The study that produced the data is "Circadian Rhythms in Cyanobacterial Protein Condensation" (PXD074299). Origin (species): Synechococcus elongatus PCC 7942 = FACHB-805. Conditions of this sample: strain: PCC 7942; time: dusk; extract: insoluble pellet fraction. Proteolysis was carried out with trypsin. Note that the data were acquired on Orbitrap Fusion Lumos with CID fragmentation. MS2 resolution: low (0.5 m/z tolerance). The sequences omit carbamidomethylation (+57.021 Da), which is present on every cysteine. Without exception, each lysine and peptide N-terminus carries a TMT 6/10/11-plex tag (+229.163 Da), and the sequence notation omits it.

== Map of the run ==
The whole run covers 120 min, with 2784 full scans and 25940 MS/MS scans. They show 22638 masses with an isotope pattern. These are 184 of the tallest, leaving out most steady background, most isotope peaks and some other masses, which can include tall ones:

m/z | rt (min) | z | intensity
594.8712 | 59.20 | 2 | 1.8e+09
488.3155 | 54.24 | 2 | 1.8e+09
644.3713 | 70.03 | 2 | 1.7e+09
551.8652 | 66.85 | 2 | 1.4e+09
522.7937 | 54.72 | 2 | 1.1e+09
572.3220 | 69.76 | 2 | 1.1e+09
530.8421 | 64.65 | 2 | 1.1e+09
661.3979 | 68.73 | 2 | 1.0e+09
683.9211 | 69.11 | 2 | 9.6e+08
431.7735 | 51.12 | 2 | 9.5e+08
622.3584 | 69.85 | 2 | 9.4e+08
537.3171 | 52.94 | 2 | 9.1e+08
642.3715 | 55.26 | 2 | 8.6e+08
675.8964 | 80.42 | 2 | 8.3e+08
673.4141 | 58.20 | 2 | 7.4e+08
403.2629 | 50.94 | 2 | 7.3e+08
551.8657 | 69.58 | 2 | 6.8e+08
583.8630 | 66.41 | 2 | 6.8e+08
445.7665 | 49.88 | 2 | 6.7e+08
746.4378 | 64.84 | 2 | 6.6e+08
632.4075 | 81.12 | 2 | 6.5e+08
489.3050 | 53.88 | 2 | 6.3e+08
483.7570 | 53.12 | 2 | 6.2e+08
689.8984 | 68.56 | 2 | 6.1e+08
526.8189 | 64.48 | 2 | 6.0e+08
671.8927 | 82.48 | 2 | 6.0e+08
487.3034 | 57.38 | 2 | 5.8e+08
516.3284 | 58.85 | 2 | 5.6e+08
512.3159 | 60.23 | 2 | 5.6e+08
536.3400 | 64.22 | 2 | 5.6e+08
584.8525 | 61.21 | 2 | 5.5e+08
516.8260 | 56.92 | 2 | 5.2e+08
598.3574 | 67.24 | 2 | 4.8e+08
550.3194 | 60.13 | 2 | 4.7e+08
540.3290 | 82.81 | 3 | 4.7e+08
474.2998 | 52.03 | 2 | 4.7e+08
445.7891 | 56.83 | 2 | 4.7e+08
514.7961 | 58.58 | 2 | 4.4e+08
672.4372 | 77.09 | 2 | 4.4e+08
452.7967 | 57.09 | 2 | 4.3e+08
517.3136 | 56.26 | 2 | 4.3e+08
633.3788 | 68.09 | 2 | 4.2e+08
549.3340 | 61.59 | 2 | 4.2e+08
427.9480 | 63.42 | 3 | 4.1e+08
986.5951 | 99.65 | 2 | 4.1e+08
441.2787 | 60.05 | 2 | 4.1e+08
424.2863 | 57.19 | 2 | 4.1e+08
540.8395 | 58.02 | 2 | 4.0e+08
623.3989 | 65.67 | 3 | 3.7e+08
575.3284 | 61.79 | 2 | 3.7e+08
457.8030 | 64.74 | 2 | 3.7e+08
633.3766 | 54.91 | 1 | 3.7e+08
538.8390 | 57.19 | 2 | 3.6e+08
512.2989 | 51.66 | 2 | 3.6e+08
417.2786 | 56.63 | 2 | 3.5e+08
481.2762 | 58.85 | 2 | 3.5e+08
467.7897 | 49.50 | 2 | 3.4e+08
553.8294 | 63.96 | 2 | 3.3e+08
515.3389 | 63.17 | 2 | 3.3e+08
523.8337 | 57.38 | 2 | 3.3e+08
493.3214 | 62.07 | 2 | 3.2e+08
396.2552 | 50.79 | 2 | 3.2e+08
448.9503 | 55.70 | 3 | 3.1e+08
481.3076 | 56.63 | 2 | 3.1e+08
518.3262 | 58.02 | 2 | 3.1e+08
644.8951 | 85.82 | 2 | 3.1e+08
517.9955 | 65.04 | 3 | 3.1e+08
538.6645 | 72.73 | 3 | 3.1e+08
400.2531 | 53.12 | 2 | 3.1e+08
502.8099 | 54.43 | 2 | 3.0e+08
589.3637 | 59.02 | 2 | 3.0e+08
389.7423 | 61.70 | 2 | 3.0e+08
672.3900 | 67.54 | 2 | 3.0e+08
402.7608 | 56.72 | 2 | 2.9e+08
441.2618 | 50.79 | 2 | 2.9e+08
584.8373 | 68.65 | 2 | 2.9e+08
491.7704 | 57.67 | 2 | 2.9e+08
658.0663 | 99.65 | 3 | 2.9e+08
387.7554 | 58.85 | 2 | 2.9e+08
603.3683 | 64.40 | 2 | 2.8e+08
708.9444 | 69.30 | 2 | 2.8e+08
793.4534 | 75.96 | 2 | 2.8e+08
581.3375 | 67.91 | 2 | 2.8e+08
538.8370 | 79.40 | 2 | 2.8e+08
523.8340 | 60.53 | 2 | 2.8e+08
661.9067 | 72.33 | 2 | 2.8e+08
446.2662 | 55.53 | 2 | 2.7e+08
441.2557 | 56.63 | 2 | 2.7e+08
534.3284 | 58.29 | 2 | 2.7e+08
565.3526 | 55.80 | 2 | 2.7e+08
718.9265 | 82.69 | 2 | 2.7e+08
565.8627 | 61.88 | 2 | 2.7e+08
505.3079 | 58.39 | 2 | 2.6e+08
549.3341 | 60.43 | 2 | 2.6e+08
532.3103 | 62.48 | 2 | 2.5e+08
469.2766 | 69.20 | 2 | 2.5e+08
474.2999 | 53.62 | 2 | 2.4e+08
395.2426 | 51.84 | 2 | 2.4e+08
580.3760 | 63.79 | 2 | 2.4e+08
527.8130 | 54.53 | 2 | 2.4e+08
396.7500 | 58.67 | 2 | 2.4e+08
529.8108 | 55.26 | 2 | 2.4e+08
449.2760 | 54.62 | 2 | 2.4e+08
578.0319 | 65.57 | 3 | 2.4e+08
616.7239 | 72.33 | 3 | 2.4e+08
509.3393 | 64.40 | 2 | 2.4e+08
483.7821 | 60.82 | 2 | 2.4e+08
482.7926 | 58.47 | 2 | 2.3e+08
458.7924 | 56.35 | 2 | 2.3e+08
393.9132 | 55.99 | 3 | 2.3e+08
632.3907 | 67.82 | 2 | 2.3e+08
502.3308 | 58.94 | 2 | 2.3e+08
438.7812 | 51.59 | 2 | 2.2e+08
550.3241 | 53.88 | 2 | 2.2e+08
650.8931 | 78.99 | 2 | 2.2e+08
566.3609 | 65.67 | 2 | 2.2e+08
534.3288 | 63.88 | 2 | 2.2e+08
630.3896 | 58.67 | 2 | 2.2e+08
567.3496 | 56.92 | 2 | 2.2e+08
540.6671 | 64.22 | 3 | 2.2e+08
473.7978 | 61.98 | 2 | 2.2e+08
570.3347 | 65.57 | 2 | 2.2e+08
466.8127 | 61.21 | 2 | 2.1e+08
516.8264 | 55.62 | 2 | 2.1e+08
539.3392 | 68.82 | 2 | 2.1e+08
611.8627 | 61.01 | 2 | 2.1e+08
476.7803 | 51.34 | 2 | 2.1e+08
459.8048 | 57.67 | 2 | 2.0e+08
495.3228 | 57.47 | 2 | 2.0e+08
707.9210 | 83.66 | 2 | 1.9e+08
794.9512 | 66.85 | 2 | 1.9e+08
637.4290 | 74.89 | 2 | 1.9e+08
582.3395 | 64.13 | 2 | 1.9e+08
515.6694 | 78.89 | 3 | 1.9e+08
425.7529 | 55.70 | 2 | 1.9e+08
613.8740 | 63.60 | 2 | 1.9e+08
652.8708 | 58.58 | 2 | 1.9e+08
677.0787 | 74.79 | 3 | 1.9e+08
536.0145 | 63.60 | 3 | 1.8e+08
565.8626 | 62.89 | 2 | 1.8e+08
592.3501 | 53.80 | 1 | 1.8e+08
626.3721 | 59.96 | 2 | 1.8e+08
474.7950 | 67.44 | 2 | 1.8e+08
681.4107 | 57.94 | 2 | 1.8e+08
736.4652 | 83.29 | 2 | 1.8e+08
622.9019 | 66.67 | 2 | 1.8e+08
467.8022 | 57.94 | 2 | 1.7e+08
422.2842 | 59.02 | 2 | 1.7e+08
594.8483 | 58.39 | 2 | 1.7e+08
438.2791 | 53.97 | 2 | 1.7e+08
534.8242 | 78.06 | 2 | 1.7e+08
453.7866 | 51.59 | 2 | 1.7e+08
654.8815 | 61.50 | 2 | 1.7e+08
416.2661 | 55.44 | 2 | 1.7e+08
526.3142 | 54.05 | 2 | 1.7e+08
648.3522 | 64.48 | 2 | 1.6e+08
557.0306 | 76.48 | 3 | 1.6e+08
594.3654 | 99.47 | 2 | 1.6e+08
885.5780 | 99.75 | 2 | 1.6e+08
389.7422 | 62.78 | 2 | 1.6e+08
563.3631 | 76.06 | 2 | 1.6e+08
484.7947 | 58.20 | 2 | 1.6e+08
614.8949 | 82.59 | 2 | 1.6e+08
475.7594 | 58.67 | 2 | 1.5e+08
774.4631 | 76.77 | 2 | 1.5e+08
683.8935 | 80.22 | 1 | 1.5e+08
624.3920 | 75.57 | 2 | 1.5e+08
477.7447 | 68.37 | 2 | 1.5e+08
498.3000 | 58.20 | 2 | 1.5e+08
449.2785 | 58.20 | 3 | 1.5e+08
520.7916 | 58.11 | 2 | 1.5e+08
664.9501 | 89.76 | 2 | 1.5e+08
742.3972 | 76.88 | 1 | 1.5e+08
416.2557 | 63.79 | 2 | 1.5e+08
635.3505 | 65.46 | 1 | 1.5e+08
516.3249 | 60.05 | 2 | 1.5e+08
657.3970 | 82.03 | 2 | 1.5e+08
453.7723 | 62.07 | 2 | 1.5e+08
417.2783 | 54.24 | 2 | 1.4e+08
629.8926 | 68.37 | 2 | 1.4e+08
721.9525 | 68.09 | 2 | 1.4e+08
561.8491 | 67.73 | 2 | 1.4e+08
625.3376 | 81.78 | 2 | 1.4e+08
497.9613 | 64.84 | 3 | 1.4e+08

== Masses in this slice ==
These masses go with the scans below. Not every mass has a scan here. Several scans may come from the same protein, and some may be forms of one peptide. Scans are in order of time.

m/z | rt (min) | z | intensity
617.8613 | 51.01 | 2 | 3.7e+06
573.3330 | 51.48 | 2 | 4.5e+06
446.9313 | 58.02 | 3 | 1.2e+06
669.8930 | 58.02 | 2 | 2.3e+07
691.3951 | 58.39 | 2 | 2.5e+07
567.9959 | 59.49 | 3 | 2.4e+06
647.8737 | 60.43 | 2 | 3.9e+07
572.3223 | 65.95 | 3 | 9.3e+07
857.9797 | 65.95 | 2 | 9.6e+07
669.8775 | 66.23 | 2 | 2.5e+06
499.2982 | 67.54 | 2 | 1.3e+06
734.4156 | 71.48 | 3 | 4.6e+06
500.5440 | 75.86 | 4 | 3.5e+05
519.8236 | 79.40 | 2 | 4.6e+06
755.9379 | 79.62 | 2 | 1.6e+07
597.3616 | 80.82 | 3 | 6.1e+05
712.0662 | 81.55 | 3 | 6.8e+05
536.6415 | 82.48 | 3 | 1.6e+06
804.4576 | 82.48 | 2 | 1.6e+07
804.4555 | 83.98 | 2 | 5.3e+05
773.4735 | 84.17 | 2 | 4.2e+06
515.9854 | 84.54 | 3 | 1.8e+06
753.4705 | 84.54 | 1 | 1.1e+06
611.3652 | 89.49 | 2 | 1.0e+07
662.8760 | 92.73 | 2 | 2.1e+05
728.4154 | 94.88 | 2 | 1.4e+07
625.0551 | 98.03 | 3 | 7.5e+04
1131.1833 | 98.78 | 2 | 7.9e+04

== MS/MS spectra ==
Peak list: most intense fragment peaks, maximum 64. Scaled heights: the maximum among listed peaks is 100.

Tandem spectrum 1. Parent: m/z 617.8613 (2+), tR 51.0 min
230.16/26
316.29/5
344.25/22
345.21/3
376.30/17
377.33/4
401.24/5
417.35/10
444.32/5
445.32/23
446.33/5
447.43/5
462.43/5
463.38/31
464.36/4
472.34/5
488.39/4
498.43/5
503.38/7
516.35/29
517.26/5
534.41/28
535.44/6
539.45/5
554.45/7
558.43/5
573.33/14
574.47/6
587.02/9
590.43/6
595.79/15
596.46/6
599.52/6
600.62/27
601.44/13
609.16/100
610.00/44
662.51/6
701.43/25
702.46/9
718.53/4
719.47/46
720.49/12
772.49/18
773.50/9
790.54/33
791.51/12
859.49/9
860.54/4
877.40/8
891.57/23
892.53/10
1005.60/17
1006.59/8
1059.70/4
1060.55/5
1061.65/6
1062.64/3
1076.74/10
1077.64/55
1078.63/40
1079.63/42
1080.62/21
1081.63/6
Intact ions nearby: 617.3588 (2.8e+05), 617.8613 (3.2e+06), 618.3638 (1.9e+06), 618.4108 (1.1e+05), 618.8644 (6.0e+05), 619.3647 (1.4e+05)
Interpretation: NTAGQASK
Estimated confidence: 99%
Lower-ranked matches: n/a
Source protein: Fructose-1,6-bisphosphate aldolase (cbbA, Q8VW88)
Peak labels:
| m/z | ion |
|---|---|
| 376.30 | y1 |
| 463.38 | y2 |
| 534.41 | y3 |
| 662.51 | y4 |
| 719.47 | y5 |
| 790.54 | y6 |
| 891.57 | y7 |
| 344.25 | b1 |
| 445.32 | b2 |
| 516.35 | b3 |
| 573.33 | b4 |
| 701.43 | b5 |
| 772.49 | b6 |
| 859.49 | b7 |
| 498.43 | b3-H2O |
| 316.29 | a1 |
| 417.35 | a2 |
| 488.39 | a3 |
| 609.16 | parent-H2O^2 |
| 377.33 | y1+i |
| 464.36 | y2+i |
| 517.26 | b3+i |
| 535.44 | y3+i |
| 574.47 | b4+i |
| 720.49 | y5+i |
| 791.51 | y6+i |
| 860.54 | b7+i |
| 892.53 | y7+i |

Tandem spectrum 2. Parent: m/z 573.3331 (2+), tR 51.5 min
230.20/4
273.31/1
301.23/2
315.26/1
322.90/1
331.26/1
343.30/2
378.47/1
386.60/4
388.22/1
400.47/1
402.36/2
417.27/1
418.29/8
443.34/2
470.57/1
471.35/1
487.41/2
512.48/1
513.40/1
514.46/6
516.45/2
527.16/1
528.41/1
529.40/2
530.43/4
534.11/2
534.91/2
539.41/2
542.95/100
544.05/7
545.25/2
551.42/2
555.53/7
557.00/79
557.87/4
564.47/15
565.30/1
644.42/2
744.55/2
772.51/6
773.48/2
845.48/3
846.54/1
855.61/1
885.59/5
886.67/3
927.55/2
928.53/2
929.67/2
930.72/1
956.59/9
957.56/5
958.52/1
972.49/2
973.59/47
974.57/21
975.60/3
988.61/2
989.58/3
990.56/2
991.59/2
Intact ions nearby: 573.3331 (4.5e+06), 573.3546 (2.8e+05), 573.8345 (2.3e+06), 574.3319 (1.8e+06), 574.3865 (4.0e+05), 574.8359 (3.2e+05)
Interpretation: TAAEAAARR
Estimated confidence: 45%
Lower-ranked matches: n/a
Source protein: Small ribosomal subunit protein uS11 (rpsK, Q31L29), if the peptide is right
Peak labels:
| m/z | ion |
|---|---|
| 564.47 | parent-H2O^2 |

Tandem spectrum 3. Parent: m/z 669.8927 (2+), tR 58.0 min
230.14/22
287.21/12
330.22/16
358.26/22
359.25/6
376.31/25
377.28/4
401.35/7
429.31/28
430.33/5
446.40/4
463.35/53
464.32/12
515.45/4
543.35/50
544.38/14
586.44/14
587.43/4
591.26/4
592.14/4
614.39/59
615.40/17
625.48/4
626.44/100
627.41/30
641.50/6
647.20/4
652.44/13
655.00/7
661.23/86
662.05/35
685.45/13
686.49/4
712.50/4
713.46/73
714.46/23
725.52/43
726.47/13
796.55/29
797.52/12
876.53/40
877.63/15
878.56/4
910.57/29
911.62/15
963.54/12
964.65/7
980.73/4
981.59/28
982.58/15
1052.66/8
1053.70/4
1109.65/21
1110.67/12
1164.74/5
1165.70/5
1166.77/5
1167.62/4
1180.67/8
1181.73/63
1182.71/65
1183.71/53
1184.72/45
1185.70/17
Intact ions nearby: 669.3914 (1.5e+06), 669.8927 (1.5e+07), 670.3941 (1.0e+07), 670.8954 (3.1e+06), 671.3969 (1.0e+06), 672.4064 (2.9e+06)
Interpretation: GAANAVYSK
Estimated confidence: 99%
Lower-ranked matches: n/a
Source protein: C-phycocyanin alpha subunit (cpcA1, P13530) (or a close relative)
Peak labels:
| m/z | ion |
|---|---|
| 376.31 | y1 |
| 463.35 | y2 |
| 626.44 | y3 |
| 725.52 | y4 |
| 796.55 | y5 |
| 910.57 | y6 |
| 981.59 | y7 |
| 1052.66 | y8 |
| 287.21 | b1 |
| 358.26 | b2 |
| 429.31 | b3 |
| 543.35 | b4 |
| 614.39 | b5 |
| 713.46 | b6 |
| 876.53 | b7 |
| 963.54 | b8 |
| 446.40 | y2-NH3 |
| 330.22 | a2 |
| 401.35 | a3 |
| 515.45 | a4 |
| 685.45 | a6 |
| 661.23 | parent-H2O^2 |
| 377.28 | y1+i |
| 430.33 | b3+i |
| 464.32 | y2+i |
| 544.38 | b4+i |
| 615.40 | b5+i |
| 627.41 | y3+i |
| 714.46 | b6+i |
| 726.47 | y4+i |
| 797.52 | y5+i |
| 877.63 | b7+i |
| 911.62 | y6+i |
| 982.58 | y7+i |
| 1053.70 | y8+i |

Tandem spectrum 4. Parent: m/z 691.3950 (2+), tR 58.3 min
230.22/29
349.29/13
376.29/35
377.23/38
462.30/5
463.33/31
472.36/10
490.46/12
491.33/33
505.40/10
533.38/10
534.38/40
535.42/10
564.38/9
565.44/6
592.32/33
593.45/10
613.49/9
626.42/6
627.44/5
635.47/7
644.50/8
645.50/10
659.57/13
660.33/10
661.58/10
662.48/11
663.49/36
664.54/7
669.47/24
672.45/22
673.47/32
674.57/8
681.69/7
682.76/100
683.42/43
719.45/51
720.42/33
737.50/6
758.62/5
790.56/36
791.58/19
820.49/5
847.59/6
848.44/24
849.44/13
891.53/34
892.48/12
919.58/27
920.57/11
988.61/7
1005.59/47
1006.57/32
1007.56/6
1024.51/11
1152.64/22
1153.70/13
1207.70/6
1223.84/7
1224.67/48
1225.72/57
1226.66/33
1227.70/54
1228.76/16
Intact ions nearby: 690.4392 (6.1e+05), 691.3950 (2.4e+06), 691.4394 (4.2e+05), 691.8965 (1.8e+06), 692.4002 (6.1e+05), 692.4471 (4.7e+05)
Against scan 1, the neutral mass is about 147.07 Da heavier. The peaks in common include scan 1's y1, y3, y4, y5, y6 and y7. Shifted by that mass: scan 1's b1 to 491.33 (b2 here), b2 to 592.32 (b3 here), b3 to 663.49 (b4 here), b5 to 848.44 (b6 here), b6 to 919.58 (b7 here).
Interpretation: FNTAGQASK
Estimated confidence: 99%
Lower-ranked matches: n/a
Source protein: Fructose-1,6-bisphosphate aldolase (cbbA, Q8VW88)
Peak labels:
| m/z | ion |
|---|---|
| 376.29 | y1 |
| 534.38 | y3 |
| 662.48 | y4 |
| 719.45 | y5 |
| 790.56 | y6 |
| 891.53 | y7 |
| 1005.59 | y8 |
| 377.23 | b1 |
| 491.33 | b2 |
| 592.32 | b3 |
| 663.49 | b4 |
| 848.44 | b6 |
| 919.58 | b7 |
| 644.50 | y4-H2O |
| 349.29 | a1 |
| 564.38 | a3 |
| 635.47 | a4 |
| 820.49 | a6 |
| 463.33 | y2 or a2 |
| 645.50 | y4-NH3 or b4-H2O |
| 682.76 | parent-H2O^2 |
| 535.42 | y3+i |
| 593.45 | b3+i |
| 664.54 | b4+i |
| 791.58 | y6+i |
| 849.44 | b6+i |
| 892.48 | y7+i |
| 920.57 | b7+i |

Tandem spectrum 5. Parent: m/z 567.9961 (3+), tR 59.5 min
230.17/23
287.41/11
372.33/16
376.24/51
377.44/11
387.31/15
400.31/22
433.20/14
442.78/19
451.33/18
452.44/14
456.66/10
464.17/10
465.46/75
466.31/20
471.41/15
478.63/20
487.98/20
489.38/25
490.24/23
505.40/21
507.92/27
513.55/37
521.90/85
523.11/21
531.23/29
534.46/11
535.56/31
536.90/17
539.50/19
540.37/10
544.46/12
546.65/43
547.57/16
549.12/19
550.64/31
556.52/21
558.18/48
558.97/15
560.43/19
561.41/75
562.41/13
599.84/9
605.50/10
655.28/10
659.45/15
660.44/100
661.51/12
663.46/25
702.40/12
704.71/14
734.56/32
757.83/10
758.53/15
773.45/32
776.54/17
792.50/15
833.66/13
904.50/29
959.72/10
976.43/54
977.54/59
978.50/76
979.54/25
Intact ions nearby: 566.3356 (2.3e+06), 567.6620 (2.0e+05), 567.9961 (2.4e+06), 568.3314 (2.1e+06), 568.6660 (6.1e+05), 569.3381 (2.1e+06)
Interpretation: STLM(+15.99)NHLVGQK
Estimated confidence: 75%
Lower-ranked matches: n/a
Source protein: GTPase Era (era, Q31RX7), if the peptide is right
Peak labels:
| m/z | ion |
|---|---|
| 376.24 | y1 |
| 561.41 | y3 |
| 660.44 | y4 |
| 773.45 | y5 |
| 387.31 | y5^2 |
| 531.23 | b3 |
| 465.46 | b6^2 |
| 521.90 | b7^2 |
| 599.84 | b9^2 |
| 377.44 | y1+i |
| 562.41 | y3+i |
| 661.51 | y4+i |

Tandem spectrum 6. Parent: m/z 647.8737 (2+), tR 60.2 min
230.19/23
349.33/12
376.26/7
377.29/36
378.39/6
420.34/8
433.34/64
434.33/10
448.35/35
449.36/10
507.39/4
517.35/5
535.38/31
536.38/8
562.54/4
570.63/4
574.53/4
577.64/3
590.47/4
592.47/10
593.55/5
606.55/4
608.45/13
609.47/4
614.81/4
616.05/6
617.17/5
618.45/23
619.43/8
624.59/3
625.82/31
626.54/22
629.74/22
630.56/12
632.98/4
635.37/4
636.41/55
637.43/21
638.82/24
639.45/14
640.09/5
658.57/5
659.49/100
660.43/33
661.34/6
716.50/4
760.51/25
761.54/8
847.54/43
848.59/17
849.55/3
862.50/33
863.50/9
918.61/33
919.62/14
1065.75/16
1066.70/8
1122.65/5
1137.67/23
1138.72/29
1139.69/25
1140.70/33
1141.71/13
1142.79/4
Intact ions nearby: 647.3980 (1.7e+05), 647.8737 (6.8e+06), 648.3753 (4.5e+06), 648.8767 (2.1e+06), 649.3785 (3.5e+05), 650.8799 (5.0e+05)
Interpretation: FASTPEGK
Estimated confidence: 99%
Lower-ranked matches: n/a
Source protein: C-phycocyanin alpha subunit (cpcA1, P13530) (or a close relative)
Peak labels:
| m/z | ion |
|---|---|
| 376.26 | y1 |
| 433.34 | y2 |
| 562.54 | y3 |
| 659.49 | y4 |
| 760.51 | y5 |
| 847.54 | y6 |
| 918.61 | y7 |
| 377.29 | b1 |
| 448.35 | b2 |
| 535.38 | b3 |
| 636.41 | b4 |
| 862.50 | b6 |
| 517.35 | b3-H2O |
| 618.45 | b4-H2O |
| 349.33 | a1 |
| 420.34 | a2 |
| 507.39 | a3 |
| 608.45 | a4 |
| 638.82 | parent-H2O^2 |
| 378.39 | b1+i |
| 434.33 | y2+i |
| 449.36 | b2+i |
| 536.38 | b3+i |
| 637.43 | b4+i |
| 660.43 | y4+i |
| 761.54 | y5+i |
| 848.59 | y6+i |
| 863.50 | b6+i |

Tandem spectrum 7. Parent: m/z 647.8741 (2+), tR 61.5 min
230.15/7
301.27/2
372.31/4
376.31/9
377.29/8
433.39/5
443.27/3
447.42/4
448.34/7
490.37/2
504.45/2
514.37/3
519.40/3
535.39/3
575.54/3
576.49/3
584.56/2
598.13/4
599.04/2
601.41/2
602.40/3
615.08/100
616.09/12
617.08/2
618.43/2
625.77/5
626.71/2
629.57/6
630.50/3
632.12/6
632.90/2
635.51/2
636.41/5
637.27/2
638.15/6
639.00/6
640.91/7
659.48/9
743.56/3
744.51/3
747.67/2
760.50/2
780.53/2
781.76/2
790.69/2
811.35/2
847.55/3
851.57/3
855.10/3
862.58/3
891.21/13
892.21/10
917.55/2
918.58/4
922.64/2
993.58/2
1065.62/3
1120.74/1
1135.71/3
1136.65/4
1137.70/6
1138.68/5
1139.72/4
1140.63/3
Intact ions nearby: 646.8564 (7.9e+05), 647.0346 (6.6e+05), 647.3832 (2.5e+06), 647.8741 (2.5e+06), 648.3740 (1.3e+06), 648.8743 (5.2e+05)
Same precursor as scan 6. Shared peaks include scan 6's b4, b6, y1, y2, y4, y5, y6 and y7.
Interpretation: FASTPEGK
Estimated confidence: 99%
Lower-ranked matches: n/a
Source protein: C-phycocyanin alpha subunit (cpcA1, P13530) (or a close relative)
Peak labels:
| m/z | ion |
|---|---|
| 376.31 | y1 |
| 433.39 | y2 |
| 659.48 | y4 |
| 760.50 | y5 |
| 847.55 | y6 |
| 918.58 | y7 |
| 377.29 | b1 |
| 448.34 | b2 |
| 535.39 | b3 |
| 636.41 | b4 |
| 862.58 | b6 |
| 743.56 | y5-NH3 |
| 618.43 | b4-H2O |
| 637.27 | b4+i |

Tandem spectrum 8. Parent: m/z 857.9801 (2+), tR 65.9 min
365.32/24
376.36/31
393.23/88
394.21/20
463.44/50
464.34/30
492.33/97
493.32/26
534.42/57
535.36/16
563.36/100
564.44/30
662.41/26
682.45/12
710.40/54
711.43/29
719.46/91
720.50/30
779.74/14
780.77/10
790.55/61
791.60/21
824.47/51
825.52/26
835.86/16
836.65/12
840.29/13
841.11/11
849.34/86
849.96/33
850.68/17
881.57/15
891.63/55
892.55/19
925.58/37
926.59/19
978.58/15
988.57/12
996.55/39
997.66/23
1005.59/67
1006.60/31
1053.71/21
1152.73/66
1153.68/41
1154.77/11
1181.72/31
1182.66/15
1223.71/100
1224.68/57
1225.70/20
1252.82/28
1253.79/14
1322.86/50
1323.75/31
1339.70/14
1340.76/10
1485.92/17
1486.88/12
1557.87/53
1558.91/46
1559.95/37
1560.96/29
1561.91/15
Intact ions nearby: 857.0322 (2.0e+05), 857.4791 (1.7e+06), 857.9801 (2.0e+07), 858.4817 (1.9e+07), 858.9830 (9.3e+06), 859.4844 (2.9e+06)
Compared with scan 4, the neutral mass is about 333.17 Da heavier. Recurring here: that scan's y1, y3, y4, y5, y6, y7 and y8. Moved by the same mass: scan 4's b1 to 710.40 (b4 here), b2 to 824.47 (b5 here), b3 to 925.58 (b6 here), b4 to 996.55 (b7 here), b6 to 1181.72 (b9 here).
Interpretation: YVAFNTAGQASK
Estimated confidence: 99%
Lower-ranked matches: n/a
Source protein: Fructose-1,6-bisphosphate aldolase (cbbA, Q8VW88)
Peak labels:
| m/z | ion |
|---|---|
| 376.36 | y1 |
| 463.44 | y2 |
| 534.42 | y3 |
| 662.41 | y4 |
| 719.46 | y5 |
| 790.55 | y6 |
| 891.63 | y7 |
| 1005.59 | y8 |
| 1152.73 | y9 |
| 1223.71 | y10 |
| 1322.86 | y11 |
| 393.23 | b1 |
| 492.33 | b2 |
| 563.36 | b3 |
| 710.40 | b4 |
| 824.47 | b5 |
| 925.58 | b6 |
| 996.55 | b7 |
| 1053.71 | b8 |
| 1181.72 | b9 |
| 1252.82 | b10 |
| 1339.70 | b11 |
| 988.57 | y8-NH3 |
| 978.58 | b7-H2O |
| 365.32 | a1 |
| 682.45 | a4 |
| 849.34 | parent-H2O^2 |
| 849.96 | parent-NH3^2 |
| 394.21 | b1+i |
| 493.32 | b2+i |
| 564.44 | b3+i |
| 711.43 | b4+i |
| 720.50 | y5+i |
| 791.60 | y6+i |
| 825.52 | b5+i |
| 892.55 | y7+i |
| 926.59 | b6+i |
| 997.66 | b7+i |
| 1006.60 | y8+i |
| 1153.68 | y9+i |
| 1182.66 | b9+i |
| 1224.68 | y10+i |
| 1253.79 | b10+i |
| 1323.75 | y11+i |
| 1340.76 | b11+i |

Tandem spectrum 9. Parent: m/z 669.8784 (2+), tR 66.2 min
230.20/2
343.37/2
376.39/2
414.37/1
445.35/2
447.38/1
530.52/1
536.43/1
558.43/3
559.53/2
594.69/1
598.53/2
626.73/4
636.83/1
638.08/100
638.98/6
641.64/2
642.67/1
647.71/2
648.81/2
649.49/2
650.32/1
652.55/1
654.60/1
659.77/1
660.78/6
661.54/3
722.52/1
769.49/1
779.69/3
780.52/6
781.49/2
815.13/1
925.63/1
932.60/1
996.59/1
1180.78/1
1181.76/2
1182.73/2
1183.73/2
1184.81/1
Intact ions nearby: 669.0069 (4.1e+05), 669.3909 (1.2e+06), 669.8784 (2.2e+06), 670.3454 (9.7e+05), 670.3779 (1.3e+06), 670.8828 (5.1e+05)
Interpretation: LAM(+15.99)ELCK
Estimated confidence: 90%
Lower-ranked matches: n/a
Source protein: Adenosylmethionine-8-amino-7-oxononanoate aminotransferase (bioA, Q31SA6)
Peak labels:
| m/z | ion |
|---|---|
| 376.39 | y1 |
| 649.49 | y3 |

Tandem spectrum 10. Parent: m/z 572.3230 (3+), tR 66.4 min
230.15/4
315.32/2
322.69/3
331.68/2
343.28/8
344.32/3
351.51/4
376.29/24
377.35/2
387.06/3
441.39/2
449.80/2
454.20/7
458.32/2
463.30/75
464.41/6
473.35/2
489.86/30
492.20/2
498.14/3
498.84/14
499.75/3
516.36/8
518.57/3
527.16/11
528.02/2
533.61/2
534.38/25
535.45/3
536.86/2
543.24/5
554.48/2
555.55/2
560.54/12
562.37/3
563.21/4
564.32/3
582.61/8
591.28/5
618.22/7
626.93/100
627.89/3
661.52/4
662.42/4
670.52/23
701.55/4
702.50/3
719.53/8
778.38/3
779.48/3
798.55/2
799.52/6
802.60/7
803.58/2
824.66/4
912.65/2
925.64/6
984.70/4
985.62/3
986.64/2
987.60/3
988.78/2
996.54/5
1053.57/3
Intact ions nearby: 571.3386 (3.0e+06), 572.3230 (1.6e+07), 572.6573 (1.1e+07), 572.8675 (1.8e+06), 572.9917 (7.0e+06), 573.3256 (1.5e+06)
The same neutral mass as scan 8, at another charge and at about the same time. Shared peaks include scan 8's b6, b7, b8, y1, y2, y3, y4 and y5.
Interpretation: YVAFNTAGQASK
Estimated confidence: 99%
Lower-ranked matches: n/a
Source protein: Fructose-1,6-bisphosphate aldolase (cbbA, Q8VW88)
Peak labels:
| m/z | ion |
|---|---|
| 376.29 | y1 |
| 463.30 | y2 |
| 534.38 | y3 |
| 662.42 | y4 |
| 719.53 | y5 |
| 925.64 | b6 |
| 996.54 | b7 |
| 498.84 | b7^2 |
| 1053.57 | b8 |
| 527.16 | b8^2 |
| 591.28 | b9^2 |
| 626.93 | b10^2 |
| 670.52 | b11^2 |
| 516.36 | y3-H2O |
| 987.60 | y8-H2O |
| 489.86 | b7-H2O^2 |
| 377.35 | y1+i |

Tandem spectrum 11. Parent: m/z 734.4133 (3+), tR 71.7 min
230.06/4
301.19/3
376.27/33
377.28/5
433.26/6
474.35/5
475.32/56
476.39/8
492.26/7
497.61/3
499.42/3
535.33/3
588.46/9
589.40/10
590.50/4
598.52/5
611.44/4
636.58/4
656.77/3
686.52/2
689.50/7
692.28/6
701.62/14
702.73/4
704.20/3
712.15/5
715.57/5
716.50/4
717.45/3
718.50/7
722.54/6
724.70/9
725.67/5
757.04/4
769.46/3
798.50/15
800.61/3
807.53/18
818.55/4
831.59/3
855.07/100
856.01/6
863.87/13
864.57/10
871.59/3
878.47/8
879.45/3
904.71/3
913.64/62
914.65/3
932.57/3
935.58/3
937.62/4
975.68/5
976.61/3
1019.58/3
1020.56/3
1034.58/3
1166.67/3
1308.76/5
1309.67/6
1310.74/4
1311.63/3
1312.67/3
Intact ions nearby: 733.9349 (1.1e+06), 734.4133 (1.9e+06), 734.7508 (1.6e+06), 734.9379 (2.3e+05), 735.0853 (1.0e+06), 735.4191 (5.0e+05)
Interpretation: VAVVGGGPAGSCAAETLVK
Estimated confidence: 99%
Lower-ranked matches: n/a
Source protein: Geranylgeranyl reductase (Synpcc7942_0385, Q31RA2)
Peak labels:
| m/z | ion |
|---|---|
| 376.27 | y1 |
| 475.32 | y2 |
| 588.46 | y3 |
| 689.50 | y4 |
| 818.55 | y5 |
| 499.42 | b3 |
| 598.52 | b4 |
| 769.46 | b7 |
| 937.62 | b9 |
| 1312.67 | b13 |
| 757.04 | b15^2 |
| 807.53 | b16^2 |
| 863.87 | b17^2 |
| 913.64 | b18^2 |
| 871.59 | y6-H2O |
| 798.50 | b16-H2O^2 |
| 855.07 | b17-H2O^2 |
| 301.19 | a1 |
| 377.28 | y1+i |
| 476.39 | y2+i |

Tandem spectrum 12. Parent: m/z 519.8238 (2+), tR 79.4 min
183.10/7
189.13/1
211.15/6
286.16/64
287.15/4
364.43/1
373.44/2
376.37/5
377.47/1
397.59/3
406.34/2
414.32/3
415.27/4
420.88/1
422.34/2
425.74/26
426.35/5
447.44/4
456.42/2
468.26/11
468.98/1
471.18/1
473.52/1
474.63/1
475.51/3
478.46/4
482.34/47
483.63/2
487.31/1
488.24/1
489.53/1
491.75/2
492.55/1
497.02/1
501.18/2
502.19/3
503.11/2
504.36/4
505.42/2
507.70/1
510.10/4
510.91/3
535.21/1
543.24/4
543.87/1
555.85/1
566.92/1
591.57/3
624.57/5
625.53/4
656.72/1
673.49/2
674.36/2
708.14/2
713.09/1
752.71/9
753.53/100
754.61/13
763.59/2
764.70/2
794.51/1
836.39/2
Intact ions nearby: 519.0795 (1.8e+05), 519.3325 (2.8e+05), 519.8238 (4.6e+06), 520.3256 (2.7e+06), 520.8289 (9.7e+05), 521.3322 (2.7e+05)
Interpretation: LAPIEPLG
Estimated confidence: 75%
Lower-ranked matches: n/a
Source protein: ATP-dependent DNA helicase (Synpcc7942_2168, Q31L71), if the peptide is right
Peak labels:
| m/z | ion |
|---|---|
| 286.16 | y3 |
| 415.27 | y4 |
| 414.32 | b2 |
| 624.57 | b4 |
| 753.53 | b5 |
| 754.61 | b5+i |

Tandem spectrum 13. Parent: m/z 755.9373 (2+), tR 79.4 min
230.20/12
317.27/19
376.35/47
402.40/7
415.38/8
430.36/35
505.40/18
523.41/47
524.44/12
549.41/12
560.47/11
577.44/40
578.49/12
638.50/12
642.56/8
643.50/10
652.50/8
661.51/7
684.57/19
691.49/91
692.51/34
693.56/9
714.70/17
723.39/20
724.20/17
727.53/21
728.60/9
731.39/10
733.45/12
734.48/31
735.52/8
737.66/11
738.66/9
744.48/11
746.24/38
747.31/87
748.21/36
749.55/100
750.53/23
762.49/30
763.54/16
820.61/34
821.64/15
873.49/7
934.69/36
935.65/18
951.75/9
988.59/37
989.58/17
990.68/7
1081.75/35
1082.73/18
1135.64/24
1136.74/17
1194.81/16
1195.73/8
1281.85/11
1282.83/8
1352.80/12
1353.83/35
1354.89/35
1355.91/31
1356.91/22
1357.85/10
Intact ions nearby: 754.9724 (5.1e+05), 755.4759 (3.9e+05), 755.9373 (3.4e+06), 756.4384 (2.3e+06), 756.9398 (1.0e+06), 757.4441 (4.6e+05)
Interpretation: SLFNAPFEK
Estimated confidence: 99%
Lower-ranked matches: n/a
Source protein: Adenosylmethionine-8-amino-7-oxononanoate aminotransferase (bioA, Q31SA6)
Peak labels:
| m/z | ion |
|---|---|
| 376.35 | y1 |
| 505.40 | y2 |
| 652.50 | y3 |
| 749.55 | y4 |
| 820.61 | y5 |
| 934.69 | y6 |
| 1081.75 | y7 |
| 1194.81 | y8 |
| 317.27 | b1 |
| 430.36 | b2 |
| 577.44 | b3 |
| 691.49 | b4 |
| 762.49 | b5 |
| 1135.64 | b8 |
| 744.48 | b5-H2O |
| 988.59 | b7-H2O |
| 402.40 | a2 |
| 549.41 | a3 |
| 747.31 | parent-H2O^2 |
| 578.49 | b3+i |
| 692.51 | b4+i |
| 750.53 | y4+i |
| 763.54 | b5+i |
| 821.64 | y5+i |
| 935.65 | y6+i |
| 1082.73 | y7+i |
| 1136.74 | b8+i |
| 1195.73 | y8+i |

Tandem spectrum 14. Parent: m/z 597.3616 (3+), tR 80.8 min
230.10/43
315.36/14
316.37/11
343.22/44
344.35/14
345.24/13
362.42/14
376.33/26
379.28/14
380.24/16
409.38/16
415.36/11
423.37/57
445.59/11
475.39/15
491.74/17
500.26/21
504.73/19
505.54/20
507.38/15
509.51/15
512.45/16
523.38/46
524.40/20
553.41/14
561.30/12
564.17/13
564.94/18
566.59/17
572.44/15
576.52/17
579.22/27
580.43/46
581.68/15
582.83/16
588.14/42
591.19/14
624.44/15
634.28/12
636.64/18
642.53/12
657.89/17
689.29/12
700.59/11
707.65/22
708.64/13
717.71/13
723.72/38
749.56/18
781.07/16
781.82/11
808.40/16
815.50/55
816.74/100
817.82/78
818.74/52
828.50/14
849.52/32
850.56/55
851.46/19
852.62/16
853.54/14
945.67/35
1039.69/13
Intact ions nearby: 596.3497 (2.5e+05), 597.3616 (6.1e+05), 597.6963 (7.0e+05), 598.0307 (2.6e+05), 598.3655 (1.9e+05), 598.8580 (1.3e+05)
Interpretation: DTWGRPVLLFK
Estimated confidence: 99%
Lower-ranked matches: n/a
Source protein: Peptide chain release factor 3 (prfC, Q31KM4)
Peak labels:
| m/z | ion |
|---|---|
| 376.33 | y1 |
| 523.38 | y2 |
| 749.56 | y4 |
| 945.67 | y6 |
| 723.72 | y10^2 |
| 423.37 | b5^2 |
| 512.45 | b7-H2O^2 |
| 524.40 | y2+i |

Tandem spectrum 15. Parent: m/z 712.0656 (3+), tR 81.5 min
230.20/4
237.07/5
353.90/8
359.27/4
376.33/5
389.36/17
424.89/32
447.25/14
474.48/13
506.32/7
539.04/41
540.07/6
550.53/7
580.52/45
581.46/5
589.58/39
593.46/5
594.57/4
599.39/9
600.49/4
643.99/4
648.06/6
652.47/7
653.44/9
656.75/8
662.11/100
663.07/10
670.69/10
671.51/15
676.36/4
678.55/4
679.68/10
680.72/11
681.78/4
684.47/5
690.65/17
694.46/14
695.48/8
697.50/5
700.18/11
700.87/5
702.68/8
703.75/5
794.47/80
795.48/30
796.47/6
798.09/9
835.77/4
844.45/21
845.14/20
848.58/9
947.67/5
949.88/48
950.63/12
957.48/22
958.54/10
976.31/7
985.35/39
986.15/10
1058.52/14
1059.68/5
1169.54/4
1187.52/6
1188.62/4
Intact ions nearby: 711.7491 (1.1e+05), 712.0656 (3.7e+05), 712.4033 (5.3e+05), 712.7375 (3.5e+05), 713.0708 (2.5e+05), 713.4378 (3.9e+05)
Interpretation: HLILAAVETYPHIPIAM(+15.99)
Estimated confidence: 90%
Lower-ranked matches: n/a
Source protein: Fructose-1,6-bisphosphate aldolase (cbbA, Q8VW88)
Peak labels:
| m/z | ion |
|---|---|
| 237.07 | y2 |
| 447.25 | y4 |
| 697.50 | y6 |
| 794.47 | y7 |
| 957.48 | y8 |
| 1058.52 | y9 |
| 1187.52 | y10 |
| 643.99 | y11^2 |
| 679.68 | y12^2 |
| 593.46 | b3 |
| 353.90 | b4^2 |
| 389.36 | b5^2 |
| 848.58 | b6 |
| 424.89 | b6^2 |
| 947.67 | b7 |
| 474.48 | b7^2 |
| 539.04 | b8^2 |
| 589.58 | b9^2 |
| 844.45 | b13^2 |
| 949.88 | b15^2 |
| 985.35 | b16^2 |
| 1169.54 | y10-H2O |
| 580.52 | b9-H2O^2 |
| 662.11 | b10-H2O^2 |
| 670.69 | y12-H2O^2 or b10^2 |
| 795.48 | y7+i |
| 958.54 | y8+i |
| 1059.68 | y9+i |
| 1188.62 | y10+i |

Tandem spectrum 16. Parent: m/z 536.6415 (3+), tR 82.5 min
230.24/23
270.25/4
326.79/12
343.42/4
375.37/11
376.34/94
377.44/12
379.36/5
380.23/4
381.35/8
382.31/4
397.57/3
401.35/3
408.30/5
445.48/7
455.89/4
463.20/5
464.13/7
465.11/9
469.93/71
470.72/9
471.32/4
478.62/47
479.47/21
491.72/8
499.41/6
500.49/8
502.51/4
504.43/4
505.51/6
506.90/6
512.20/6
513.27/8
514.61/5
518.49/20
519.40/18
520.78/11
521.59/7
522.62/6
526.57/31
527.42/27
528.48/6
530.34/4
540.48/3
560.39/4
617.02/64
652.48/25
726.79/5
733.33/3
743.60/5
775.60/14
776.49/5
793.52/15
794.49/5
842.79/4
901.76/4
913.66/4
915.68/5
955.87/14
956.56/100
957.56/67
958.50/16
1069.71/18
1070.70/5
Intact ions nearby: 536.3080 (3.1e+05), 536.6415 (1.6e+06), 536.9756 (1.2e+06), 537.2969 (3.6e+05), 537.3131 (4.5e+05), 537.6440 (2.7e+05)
Interpretation: LTFDSYLYK
Estimated confidence: 99%
Lower-ranked matches: n/a
Source protein: Geranylgeranyl reductase (Synpcc7942_0385, Q31RA2)
Peak labels:
| m/z | ion |
|---|---|
| 376.34 | y1 |
| 270.25 | y2^2 |
| 652.48 | y3 |
| 326.79 | y3^2 |
| 408.30 | y4^2 |
| 343.42 | b1 |
| 793.52 | b5 |
| 956.56 | b6 |
| 478.62 | b6^2 |
| 1069.71 | b7 |
| 617.02 | b8^2 |
| 500.49 | y6-H2O^2 |
| 469.93 | b6-H2O^2 |
| 526.57 | b7-H2O^2 |
| 377.44 | y1+i |
| 794.49 | b5+i |
| 957.56 | b6+i |
| 1070.70 | b7+i |

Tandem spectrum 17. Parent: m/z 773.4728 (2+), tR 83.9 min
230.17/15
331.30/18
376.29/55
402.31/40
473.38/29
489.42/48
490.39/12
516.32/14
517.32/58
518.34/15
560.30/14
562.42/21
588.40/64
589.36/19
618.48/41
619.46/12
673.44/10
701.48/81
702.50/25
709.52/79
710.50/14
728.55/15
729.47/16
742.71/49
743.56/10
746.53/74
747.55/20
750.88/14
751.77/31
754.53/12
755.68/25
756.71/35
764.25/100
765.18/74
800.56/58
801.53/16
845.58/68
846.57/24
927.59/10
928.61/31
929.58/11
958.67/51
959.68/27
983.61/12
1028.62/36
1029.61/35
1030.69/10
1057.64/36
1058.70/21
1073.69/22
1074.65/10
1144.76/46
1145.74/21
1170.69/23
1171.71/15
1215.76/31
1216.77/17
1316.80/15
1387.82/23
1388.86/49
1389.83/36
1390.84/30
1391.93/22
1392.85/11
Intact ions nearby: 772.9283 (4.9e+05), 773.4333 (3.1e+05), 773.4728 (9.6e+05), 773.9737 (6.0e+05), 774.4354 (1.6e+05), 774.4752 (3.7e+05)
Interpretation: TAWLVQELK
Estimated confidence: 99%
Lower-ranked matches: n/a
Source protein: Phosphoenolpyruvate carboxylase (ppc, P06516)
Peak labels:
| m/z | ion |
|---|---|
| 376.29 | y1 |
| 489.42 | y2 |
| 618.48 | y3 |
| 746.53 | y4 |
| 845.58 | y5 |
| 958.67 | y6 |
| 1144.76 | y7 |
| 1215.76 | y8 |
| 331.30 | b1 |
| 402.31 | b2 |
| 588.40 | b3 |
| 701.48 | b4 |
| 800.56 | b5 |
| 928.61 | b6 |
| 1057.64 | b7 |
| 1170.69 | b8 |
| 728.55 | y4-H2O |
| 729.47 | y4-NH3 |
| 560.30 | a3 |
| 673.44 | a4 |
| 764.25 | parent-H2O^2 |
| 490.39 | y2+i |
| 589.36 | b3+i |
| 619.46 | y3+i |
| 702.50 | b4+i |
| 747.55 | y4+i |
| 801.53 | b5+i |
| 846.57 | y5+i |
| 929.58 | b6+i |
| 959.68 | y6+i |
| 1058.70 | b7+i |
| 1145.74 | y7+i |
| 1171.71 | b8+i |
| 1216.77 | y8+i |

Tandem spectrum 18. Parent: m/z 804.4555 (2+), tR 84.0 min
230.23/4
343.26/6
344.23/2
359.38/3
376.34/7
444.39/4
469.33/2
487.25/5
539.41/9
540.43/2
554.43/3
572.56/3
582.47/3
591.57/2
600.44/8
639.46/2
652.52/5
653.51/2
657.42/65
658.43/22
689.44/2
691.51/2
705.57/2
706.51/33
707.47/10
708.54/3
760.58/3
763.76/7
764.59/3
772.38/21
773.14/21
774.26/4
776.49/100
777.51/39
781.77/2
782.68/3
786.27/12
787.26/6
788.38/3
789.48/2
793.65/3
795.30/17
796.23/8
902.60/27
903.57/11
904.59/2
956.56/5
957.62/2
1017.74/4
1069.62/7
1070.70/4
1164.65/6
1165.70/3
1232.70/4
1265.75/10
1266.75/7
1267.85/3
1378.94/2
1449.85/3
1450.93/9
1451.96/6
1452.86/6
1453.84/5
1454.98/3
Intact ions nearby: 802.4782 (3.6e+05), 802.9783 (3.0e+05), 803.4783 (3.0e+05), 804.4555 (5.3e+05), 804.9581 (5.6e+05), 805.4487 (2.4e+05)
The same neutral mass as scan 16, at another charge. Shared peaks include scan 16's b1, b6, b7, y1 and y3.
Interpretation: LTFDSYLYK
Estimated confidence: 99%
Lower-ranked matches: n/a
Source protein: Geranylgeranyl reductase (Synpcc7942_0385, Q31RA2)
Peak labels:
| m/z | ion |
|---|---|
| 376.34 | y1 |
| 539.41 | y2 |
| 652.52 | y3 |
| 902.60 | y5 |
| 1017.74 | y6 |
| 1164.65 | y7 |
| 1265.75 | y8 |
| 343.26 | b1 |
| 444.39 | b2 |
| 591.57 | b3 |
| 706.51 | b4 |
| 956.56 | b6 |
| 1069.62 | b7 |
| 1232.70 | b8 |
| 359.38 | y1-NH3 |
| 689.44 | b4-NH3 |
| 776.49 | b5-NH3 |
| 795.30 | parent-H2O^2 |
| 540.43 | y2+i |
| 653.51 | y3+i |
| 707.47 | b4+i |
| 777.51 | b5-NH3+i |
| 903.57 | y5+i |
| 957.62 | b6+i |
| 1070.70 | b7+i |
| 1165.70 | y7+i |
| 1266.75 | y8+i |

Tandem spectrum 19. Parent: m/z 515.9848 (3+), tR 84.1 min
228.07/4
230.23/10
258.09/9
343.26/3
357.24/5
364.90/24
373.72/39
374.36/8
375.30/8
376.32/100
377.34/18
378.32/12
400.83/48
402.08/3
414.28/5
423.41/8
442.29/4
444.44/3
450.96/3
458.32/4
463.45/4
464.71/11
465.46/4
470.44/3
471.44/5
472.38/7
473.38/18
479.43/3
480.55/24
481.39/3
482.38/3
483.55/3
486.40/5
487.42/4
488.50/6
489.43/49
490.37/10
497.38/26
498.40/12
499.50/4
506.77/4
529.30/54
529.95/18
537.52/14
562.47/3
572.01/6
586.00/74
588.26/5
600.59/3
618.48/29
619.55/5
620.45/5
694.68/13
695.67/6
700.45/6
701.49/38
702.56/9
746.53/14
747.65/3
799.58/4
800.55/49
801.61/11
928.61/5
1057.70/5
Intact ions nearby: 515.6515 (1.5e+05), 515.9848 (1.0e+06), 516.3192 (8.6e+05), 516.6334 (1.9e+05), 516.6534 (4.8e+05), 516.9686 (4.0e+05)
Same neutral mass as scan 17, at another charge and at about the same time. Recurring here: that scan's b4, b5, b6, b7, y1, y2, y3 and y4.
Interpretation: TAWLVQELK
Estimated confidence: 99%
Lower-ranked matches: n/a
Source protein: Phosphoenolpyruvate carboxylase (ppc, P06516)
Peak labels:
| m/z | ion |
|---|---|
| 376.32 | y1 |
| 489.43 | y2 |
| 618.48 | y3 |
| 746.53 | y4 |
| 373.72 | y4^2 |
| 423.41 | y5^2 |
| 701.49 | b4 |
| 800.55 | b5 |
| 400.83 | b5^2 |
| 928.61 | b6 |
| 464.71 | b6^2 |
| 1057.70 | b7 |
| 529.30 | b7^2 |
| 586.00 | b8^2 |
| 472.38 | y2-NH3 |
| 364.90 | y4-H2O^2 |
| 374.36 | a2 |
| 377.34 | y1+i |
| 490.37 | y2+i |
| 619.55 | y3+i |
| 702.56 | b4+i |
| 747.65 | y4+i |
| 801.61 | b5+i |

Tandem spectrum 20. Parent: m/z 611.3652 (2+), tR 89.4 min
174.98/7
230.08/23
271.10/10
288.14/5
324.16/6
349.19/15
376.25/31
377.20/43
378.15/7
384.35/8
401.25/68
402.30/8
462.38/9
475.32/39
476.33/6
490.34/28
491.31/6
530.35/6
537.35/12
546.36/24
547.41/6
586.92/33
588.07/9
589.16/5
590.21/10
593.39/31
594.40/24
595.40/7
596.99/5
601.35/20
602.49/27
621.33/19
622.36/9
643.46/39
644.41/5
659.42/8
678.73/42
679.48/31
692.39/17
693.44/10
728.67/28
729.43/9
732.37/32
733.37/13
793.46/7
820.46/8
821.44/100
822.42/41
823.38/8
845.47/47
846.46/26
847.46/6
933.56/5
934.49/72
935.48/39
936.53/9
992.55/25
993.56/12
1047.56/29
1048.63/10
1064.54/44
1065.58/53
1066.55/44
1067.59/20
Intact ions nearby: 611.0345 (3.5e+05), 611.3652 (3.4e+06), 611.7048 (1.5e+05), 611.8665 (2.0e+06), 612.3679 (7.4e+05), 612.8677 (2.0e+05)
Interpretation: FIMAELIR
Estimated confidence: 99%
Lower-ranked matches: n/a
Source protein: GTPase Era (era, Q31RX7)
Peak labels:
| m/z | ion |
|---|---|
| 174.98 | y1 |
| 288.14 | y2 |
| 401.25 | y3 |
| 530.35 | y4 |
| 601.35 | y5 |
| 732.37 | y6 |
| 845.47 | y7 |
| 377.20 | b1 |
| 490.34 | b2 |
| 621.33 | b3 |
| 692.39 | b4 |
| 821.44 | b5 |
| 934.49 | b6 |
| 1047.56 | b7 |
| 271.10 | y2-NH3 |
| 384.35 | y3-NH3 |
| 349.19 | a1 |
| 462.38 | a2 |
| 593.39 | a3 |
| 793.46 | a5 |
| 602.49 | parent-H2O^2 |
| 378.15 | b1+i |
| 402.30 | y3+i |
| 491.31 | b2+i |
| 622.36 | b3+i |
| 693.44 | b4+i |
| 733.37 | y6+i |
| 822.42 | b5+i |
| 846.46 | y7+i |
| 935.48 | b6+i |
| 1048.63 | b7+i |

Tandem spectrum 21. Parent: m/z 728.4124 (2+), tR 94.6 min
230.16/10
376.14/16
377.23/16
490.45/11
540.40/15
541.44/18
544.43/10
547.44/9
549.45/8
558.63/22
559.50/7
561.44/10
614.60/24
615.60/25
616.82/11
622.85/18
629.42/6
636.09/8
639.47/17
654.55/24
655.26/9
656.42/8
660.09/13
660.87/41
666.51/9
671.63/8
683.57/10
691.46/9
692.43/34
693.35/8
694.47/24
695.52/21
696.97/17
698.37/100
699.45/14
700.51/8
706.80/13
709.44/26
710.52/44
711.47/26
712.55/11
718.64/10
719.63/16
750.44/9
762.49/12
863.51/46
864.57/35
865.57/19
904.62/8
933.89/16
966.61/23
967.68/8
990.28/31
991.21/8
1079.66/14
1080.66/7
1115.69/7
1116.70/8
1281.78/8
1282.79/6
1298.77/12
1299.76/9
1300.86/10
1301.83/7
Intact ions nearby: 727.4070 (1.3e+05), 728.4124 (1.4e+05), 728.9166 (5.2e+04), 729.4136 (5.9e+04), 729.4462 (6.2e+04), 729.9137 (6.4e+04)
Interpretation: FLGFPITFER
Estimated confidence: 90%
Lower-ranked matches: n/a
Source protein: Calcium-binding protein (Synpcc7942_0786, Q31Q51)
Peak labels:
| m/z | ion |
|---|---|
| 762.49 | y6 |
| 966.61 | y8 |
| 1079.66 | y9 |
| 540.40 | y9^2 |
| 490.45 | b2 |
| 547.44 | b3 |
| 694.47 | b4 |
| 904.62 | b6 |
| 1281.78 | b9 |
| 666.51 | a4 |
| 719.63 | parent-H2O^2 |
| 967.68 | y8+i |
| 1080.66 | y9+i |
| 1282.79 | b9+i |

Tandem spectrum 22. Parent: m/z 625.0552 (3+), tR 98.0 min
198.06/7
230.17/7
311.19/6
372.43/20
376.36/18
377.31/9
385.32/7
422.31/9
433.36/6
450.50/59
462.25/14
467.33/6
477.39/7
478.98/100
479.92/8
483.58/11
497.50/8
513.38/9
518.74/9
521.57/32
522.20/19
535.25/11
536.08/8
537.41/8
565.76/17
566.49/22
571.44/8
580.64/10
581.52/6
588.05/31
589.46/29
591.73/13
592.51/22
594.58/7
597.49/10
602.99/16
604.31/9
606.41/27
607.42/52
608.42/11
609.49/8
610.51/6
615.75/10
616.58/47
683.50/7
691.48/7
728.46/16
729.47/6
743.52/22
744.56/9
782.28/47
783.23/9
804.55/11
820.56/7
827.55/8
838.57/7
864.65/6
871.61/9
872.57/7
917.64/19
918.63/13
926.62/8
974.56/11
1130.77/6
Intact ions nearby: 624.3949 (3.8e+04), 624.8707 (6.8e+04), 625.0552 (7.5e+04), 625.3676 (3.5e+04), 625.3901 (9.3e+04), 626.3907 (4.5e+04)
Interpretation: SGFVALIGRPNVGK
Estimated confidence: 60%
Lower-ranked matches: n/a
Source protein: GTPase Era (era, Q31RX7), if the peptide is right
Peak labels:
| m/z | ion |
|---|---|
| 376.36 | y1 |
| 433.36 | y2 |
| 743.52 | y5 |
| 372.43 | y5^2 |
| 478.98 | y7^2 |
| 535.25 | y8^2 |
| 691.48 | b5 |
| 804.55 | b6 |
| 917.64 | b7 |
| 974.56 | b8 |
| 1130.77 | b9 |
| 565.76 | b9^2 |
| 450.50 | b7-H2O^2 or y6^2 |
| 744.56 | y5+i |
| 918.63 | b7+i |

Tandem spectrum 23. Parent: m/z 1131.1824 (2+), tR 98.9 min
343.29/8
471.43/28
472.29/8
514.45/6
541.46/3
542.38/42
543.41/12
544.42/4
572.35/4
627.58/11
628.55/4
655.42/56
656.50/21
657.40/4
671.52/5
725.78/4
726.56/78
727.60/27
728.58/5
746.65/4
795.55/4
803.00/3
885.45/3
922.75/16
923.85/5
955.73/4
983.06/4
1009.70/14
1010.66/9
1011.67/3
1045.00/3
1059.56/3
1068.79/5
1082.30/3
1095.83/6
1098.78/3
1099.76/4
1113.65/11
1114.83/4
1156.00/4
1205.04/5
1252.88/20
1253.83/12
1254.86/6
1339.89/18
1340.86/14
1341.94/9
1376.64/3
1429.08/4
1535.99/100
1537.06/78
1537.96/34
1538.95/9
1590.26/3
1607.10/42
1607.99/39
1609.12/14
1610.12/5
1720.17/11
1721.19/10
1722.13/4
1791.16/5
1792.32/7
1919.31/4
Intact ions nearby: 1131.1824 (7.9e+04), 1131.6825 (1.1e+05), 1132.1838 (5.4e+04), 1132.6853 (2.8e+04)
Interpretation: LQAIAPVSPSINAVVAAVVGR
Estimated confidence: 99%
Lower-ranked matches: n/a
Source protein: Curli production assembly/transport component CsgG (Synpcc7942_1695, Q31MJ4)
Peak labels:
| m/z | ion |
|---|---|
| 572.35 | y6 |
| 671.52 | y7 |
| 955.73 | y10 |
| 1068.79 | y11 |
| 1252.88 | y13 |
| 1339.89 | y14 |
| 1535.99 | y16 |
| 1607.10 | y17 |
| 1720.17 | y18 |
| 1791.16 | y19 |
| 1919.31 | y20 |
| 343.29 | b1 |
| 471.43 | b2 |
| 542.38 | b3 |
| 655.42 | b4 |
| 726.56 | b5 |
| 922.75 | b7 |
| 1009.70 | b8 |
| 514.45 | a3 |
| 627.58 | a4 |
| 472.29 | b2+i |
| 543.41 | b3+i |
| 656.50 | b4+i |
| 727.60 | b5+i |
| 923.85 | b7+i |
| 1010.66 | b8+i |
| 1253.83 | y13+i |
| 1340.86 | y14+i |
| 1537.06 | y16+i |
| 1607.99 | y17+i |
| 1721.19 | y18+i |
| 1792.32 | y19+i |

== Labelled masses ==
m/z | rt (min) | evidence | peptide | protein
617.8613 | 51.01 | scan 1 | NTAGQASK | cbbA
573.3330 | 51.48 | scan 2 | TAAEAAARR (only a guess) | rpsK, if the peptide is right
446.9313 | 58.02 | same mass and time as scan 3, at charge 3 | GAANAVYSK | cpcA1 (or a close relative)
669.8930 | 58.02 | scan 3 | GAANAVYSK | cpcA1 (or a close relative)
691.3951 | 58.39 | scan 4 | FNTAGQASK | cbbA
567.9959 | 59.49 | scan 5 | STLM(+15.99)NHLVGQK (uncertain) | era, if the peptide is right
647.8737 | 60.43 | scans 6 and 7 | FASTPEGK | cpcA1 (or a close relative)
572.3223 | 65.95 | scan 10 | YVAFNTAGQASK | cbbA
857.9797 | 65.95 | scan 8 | YVAFNTAGQASK | cbbA
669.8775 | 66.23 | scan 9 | LAM(+15.99)ELCK | bioA
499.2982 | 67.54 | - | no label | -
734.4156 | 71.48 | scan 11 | VAVVGGGPAGSCAAETLVK | Geranylgeranyl reductase (Q31RA2)
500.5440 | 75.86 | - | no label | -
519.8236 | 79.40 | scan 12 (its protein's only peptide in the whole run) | LAPIEPLG (uncertain) | ATP-dependent DNA helicase (Q31L71), if the peptide is right (rests on one peptide)
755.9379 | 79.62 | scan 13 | SLFNAPFEK | bioA
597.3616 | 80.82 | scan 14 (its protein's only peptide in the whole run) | DTWGRPVLLFK | prfC (rests on one peptide)
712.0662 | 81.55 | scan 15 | HLILAAVETYPHIPIAM(+15.99) | cbbA
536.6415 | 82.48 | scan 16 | LTFDSYLYK | Geranylgeranyl reductase (Q31RA2)
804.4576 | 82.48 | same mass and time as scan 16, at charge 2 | LTFDSYLYK | Geranylgeranyl reductase (Q31RA2)
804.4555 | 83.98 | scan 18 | LTFDSYLYK | Geranylgeranyl reductase (Q31RA2)
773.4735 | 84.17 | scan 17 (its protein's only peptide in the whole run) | TAWLVQELK | ppc (rests on one peptide)
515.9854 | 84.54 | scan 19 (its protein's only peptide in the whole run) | TAWLVQELK | ppc (rests on one peptide)
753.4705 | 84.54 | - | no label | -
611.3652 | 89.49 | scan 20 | FIMAELIR | era
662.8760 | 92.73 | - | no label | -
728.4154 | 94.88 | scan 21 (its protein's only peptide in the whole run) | FLGFPITFER | Calcium-binding protein (Q31Q51) (rests on one peptide)
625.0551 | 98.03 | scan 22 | SGFVALIGRPNVGK (uncertain) | era, if the peptide is right
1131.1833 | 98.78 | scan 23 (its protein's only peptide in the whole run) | LQAIAPVSPSINAVVAAVVGR | Curli production assembly/transport component CsgG (Q31MJ4) (rests on one peptide)

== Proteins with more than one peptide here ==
- Scans 1, 4, 8, 10 and 15: 4 peptides of Fructose-1,6-bisphosphate aldolase (cbbA, Q8VW88). These scans cover residues 64-80 and 320-331 of its 357 residues.
- Scans 3, 6 and 7: 2 peptides of C-phycocyanin alpha subunit (cpcA1, P13530). These scans cover residues 55-63 and 75-82 of its 163 residues. Each could also come from a close relative.
- Scans 9 and 13: 2 peptides of Adenosylmethionine-8-amino-7-oxononanoate aminotransferase (bioA, Q31SA6). These scans cover residues 85-91 and 152-160 of its 424 residues.
- Scans 11, 16 and 18: 2 peptides of Geranylgeranyl reductase (Synpcc7942_0385, Q31RA2). These scans cover residues 47-65 and 411-419 of its 457 residues.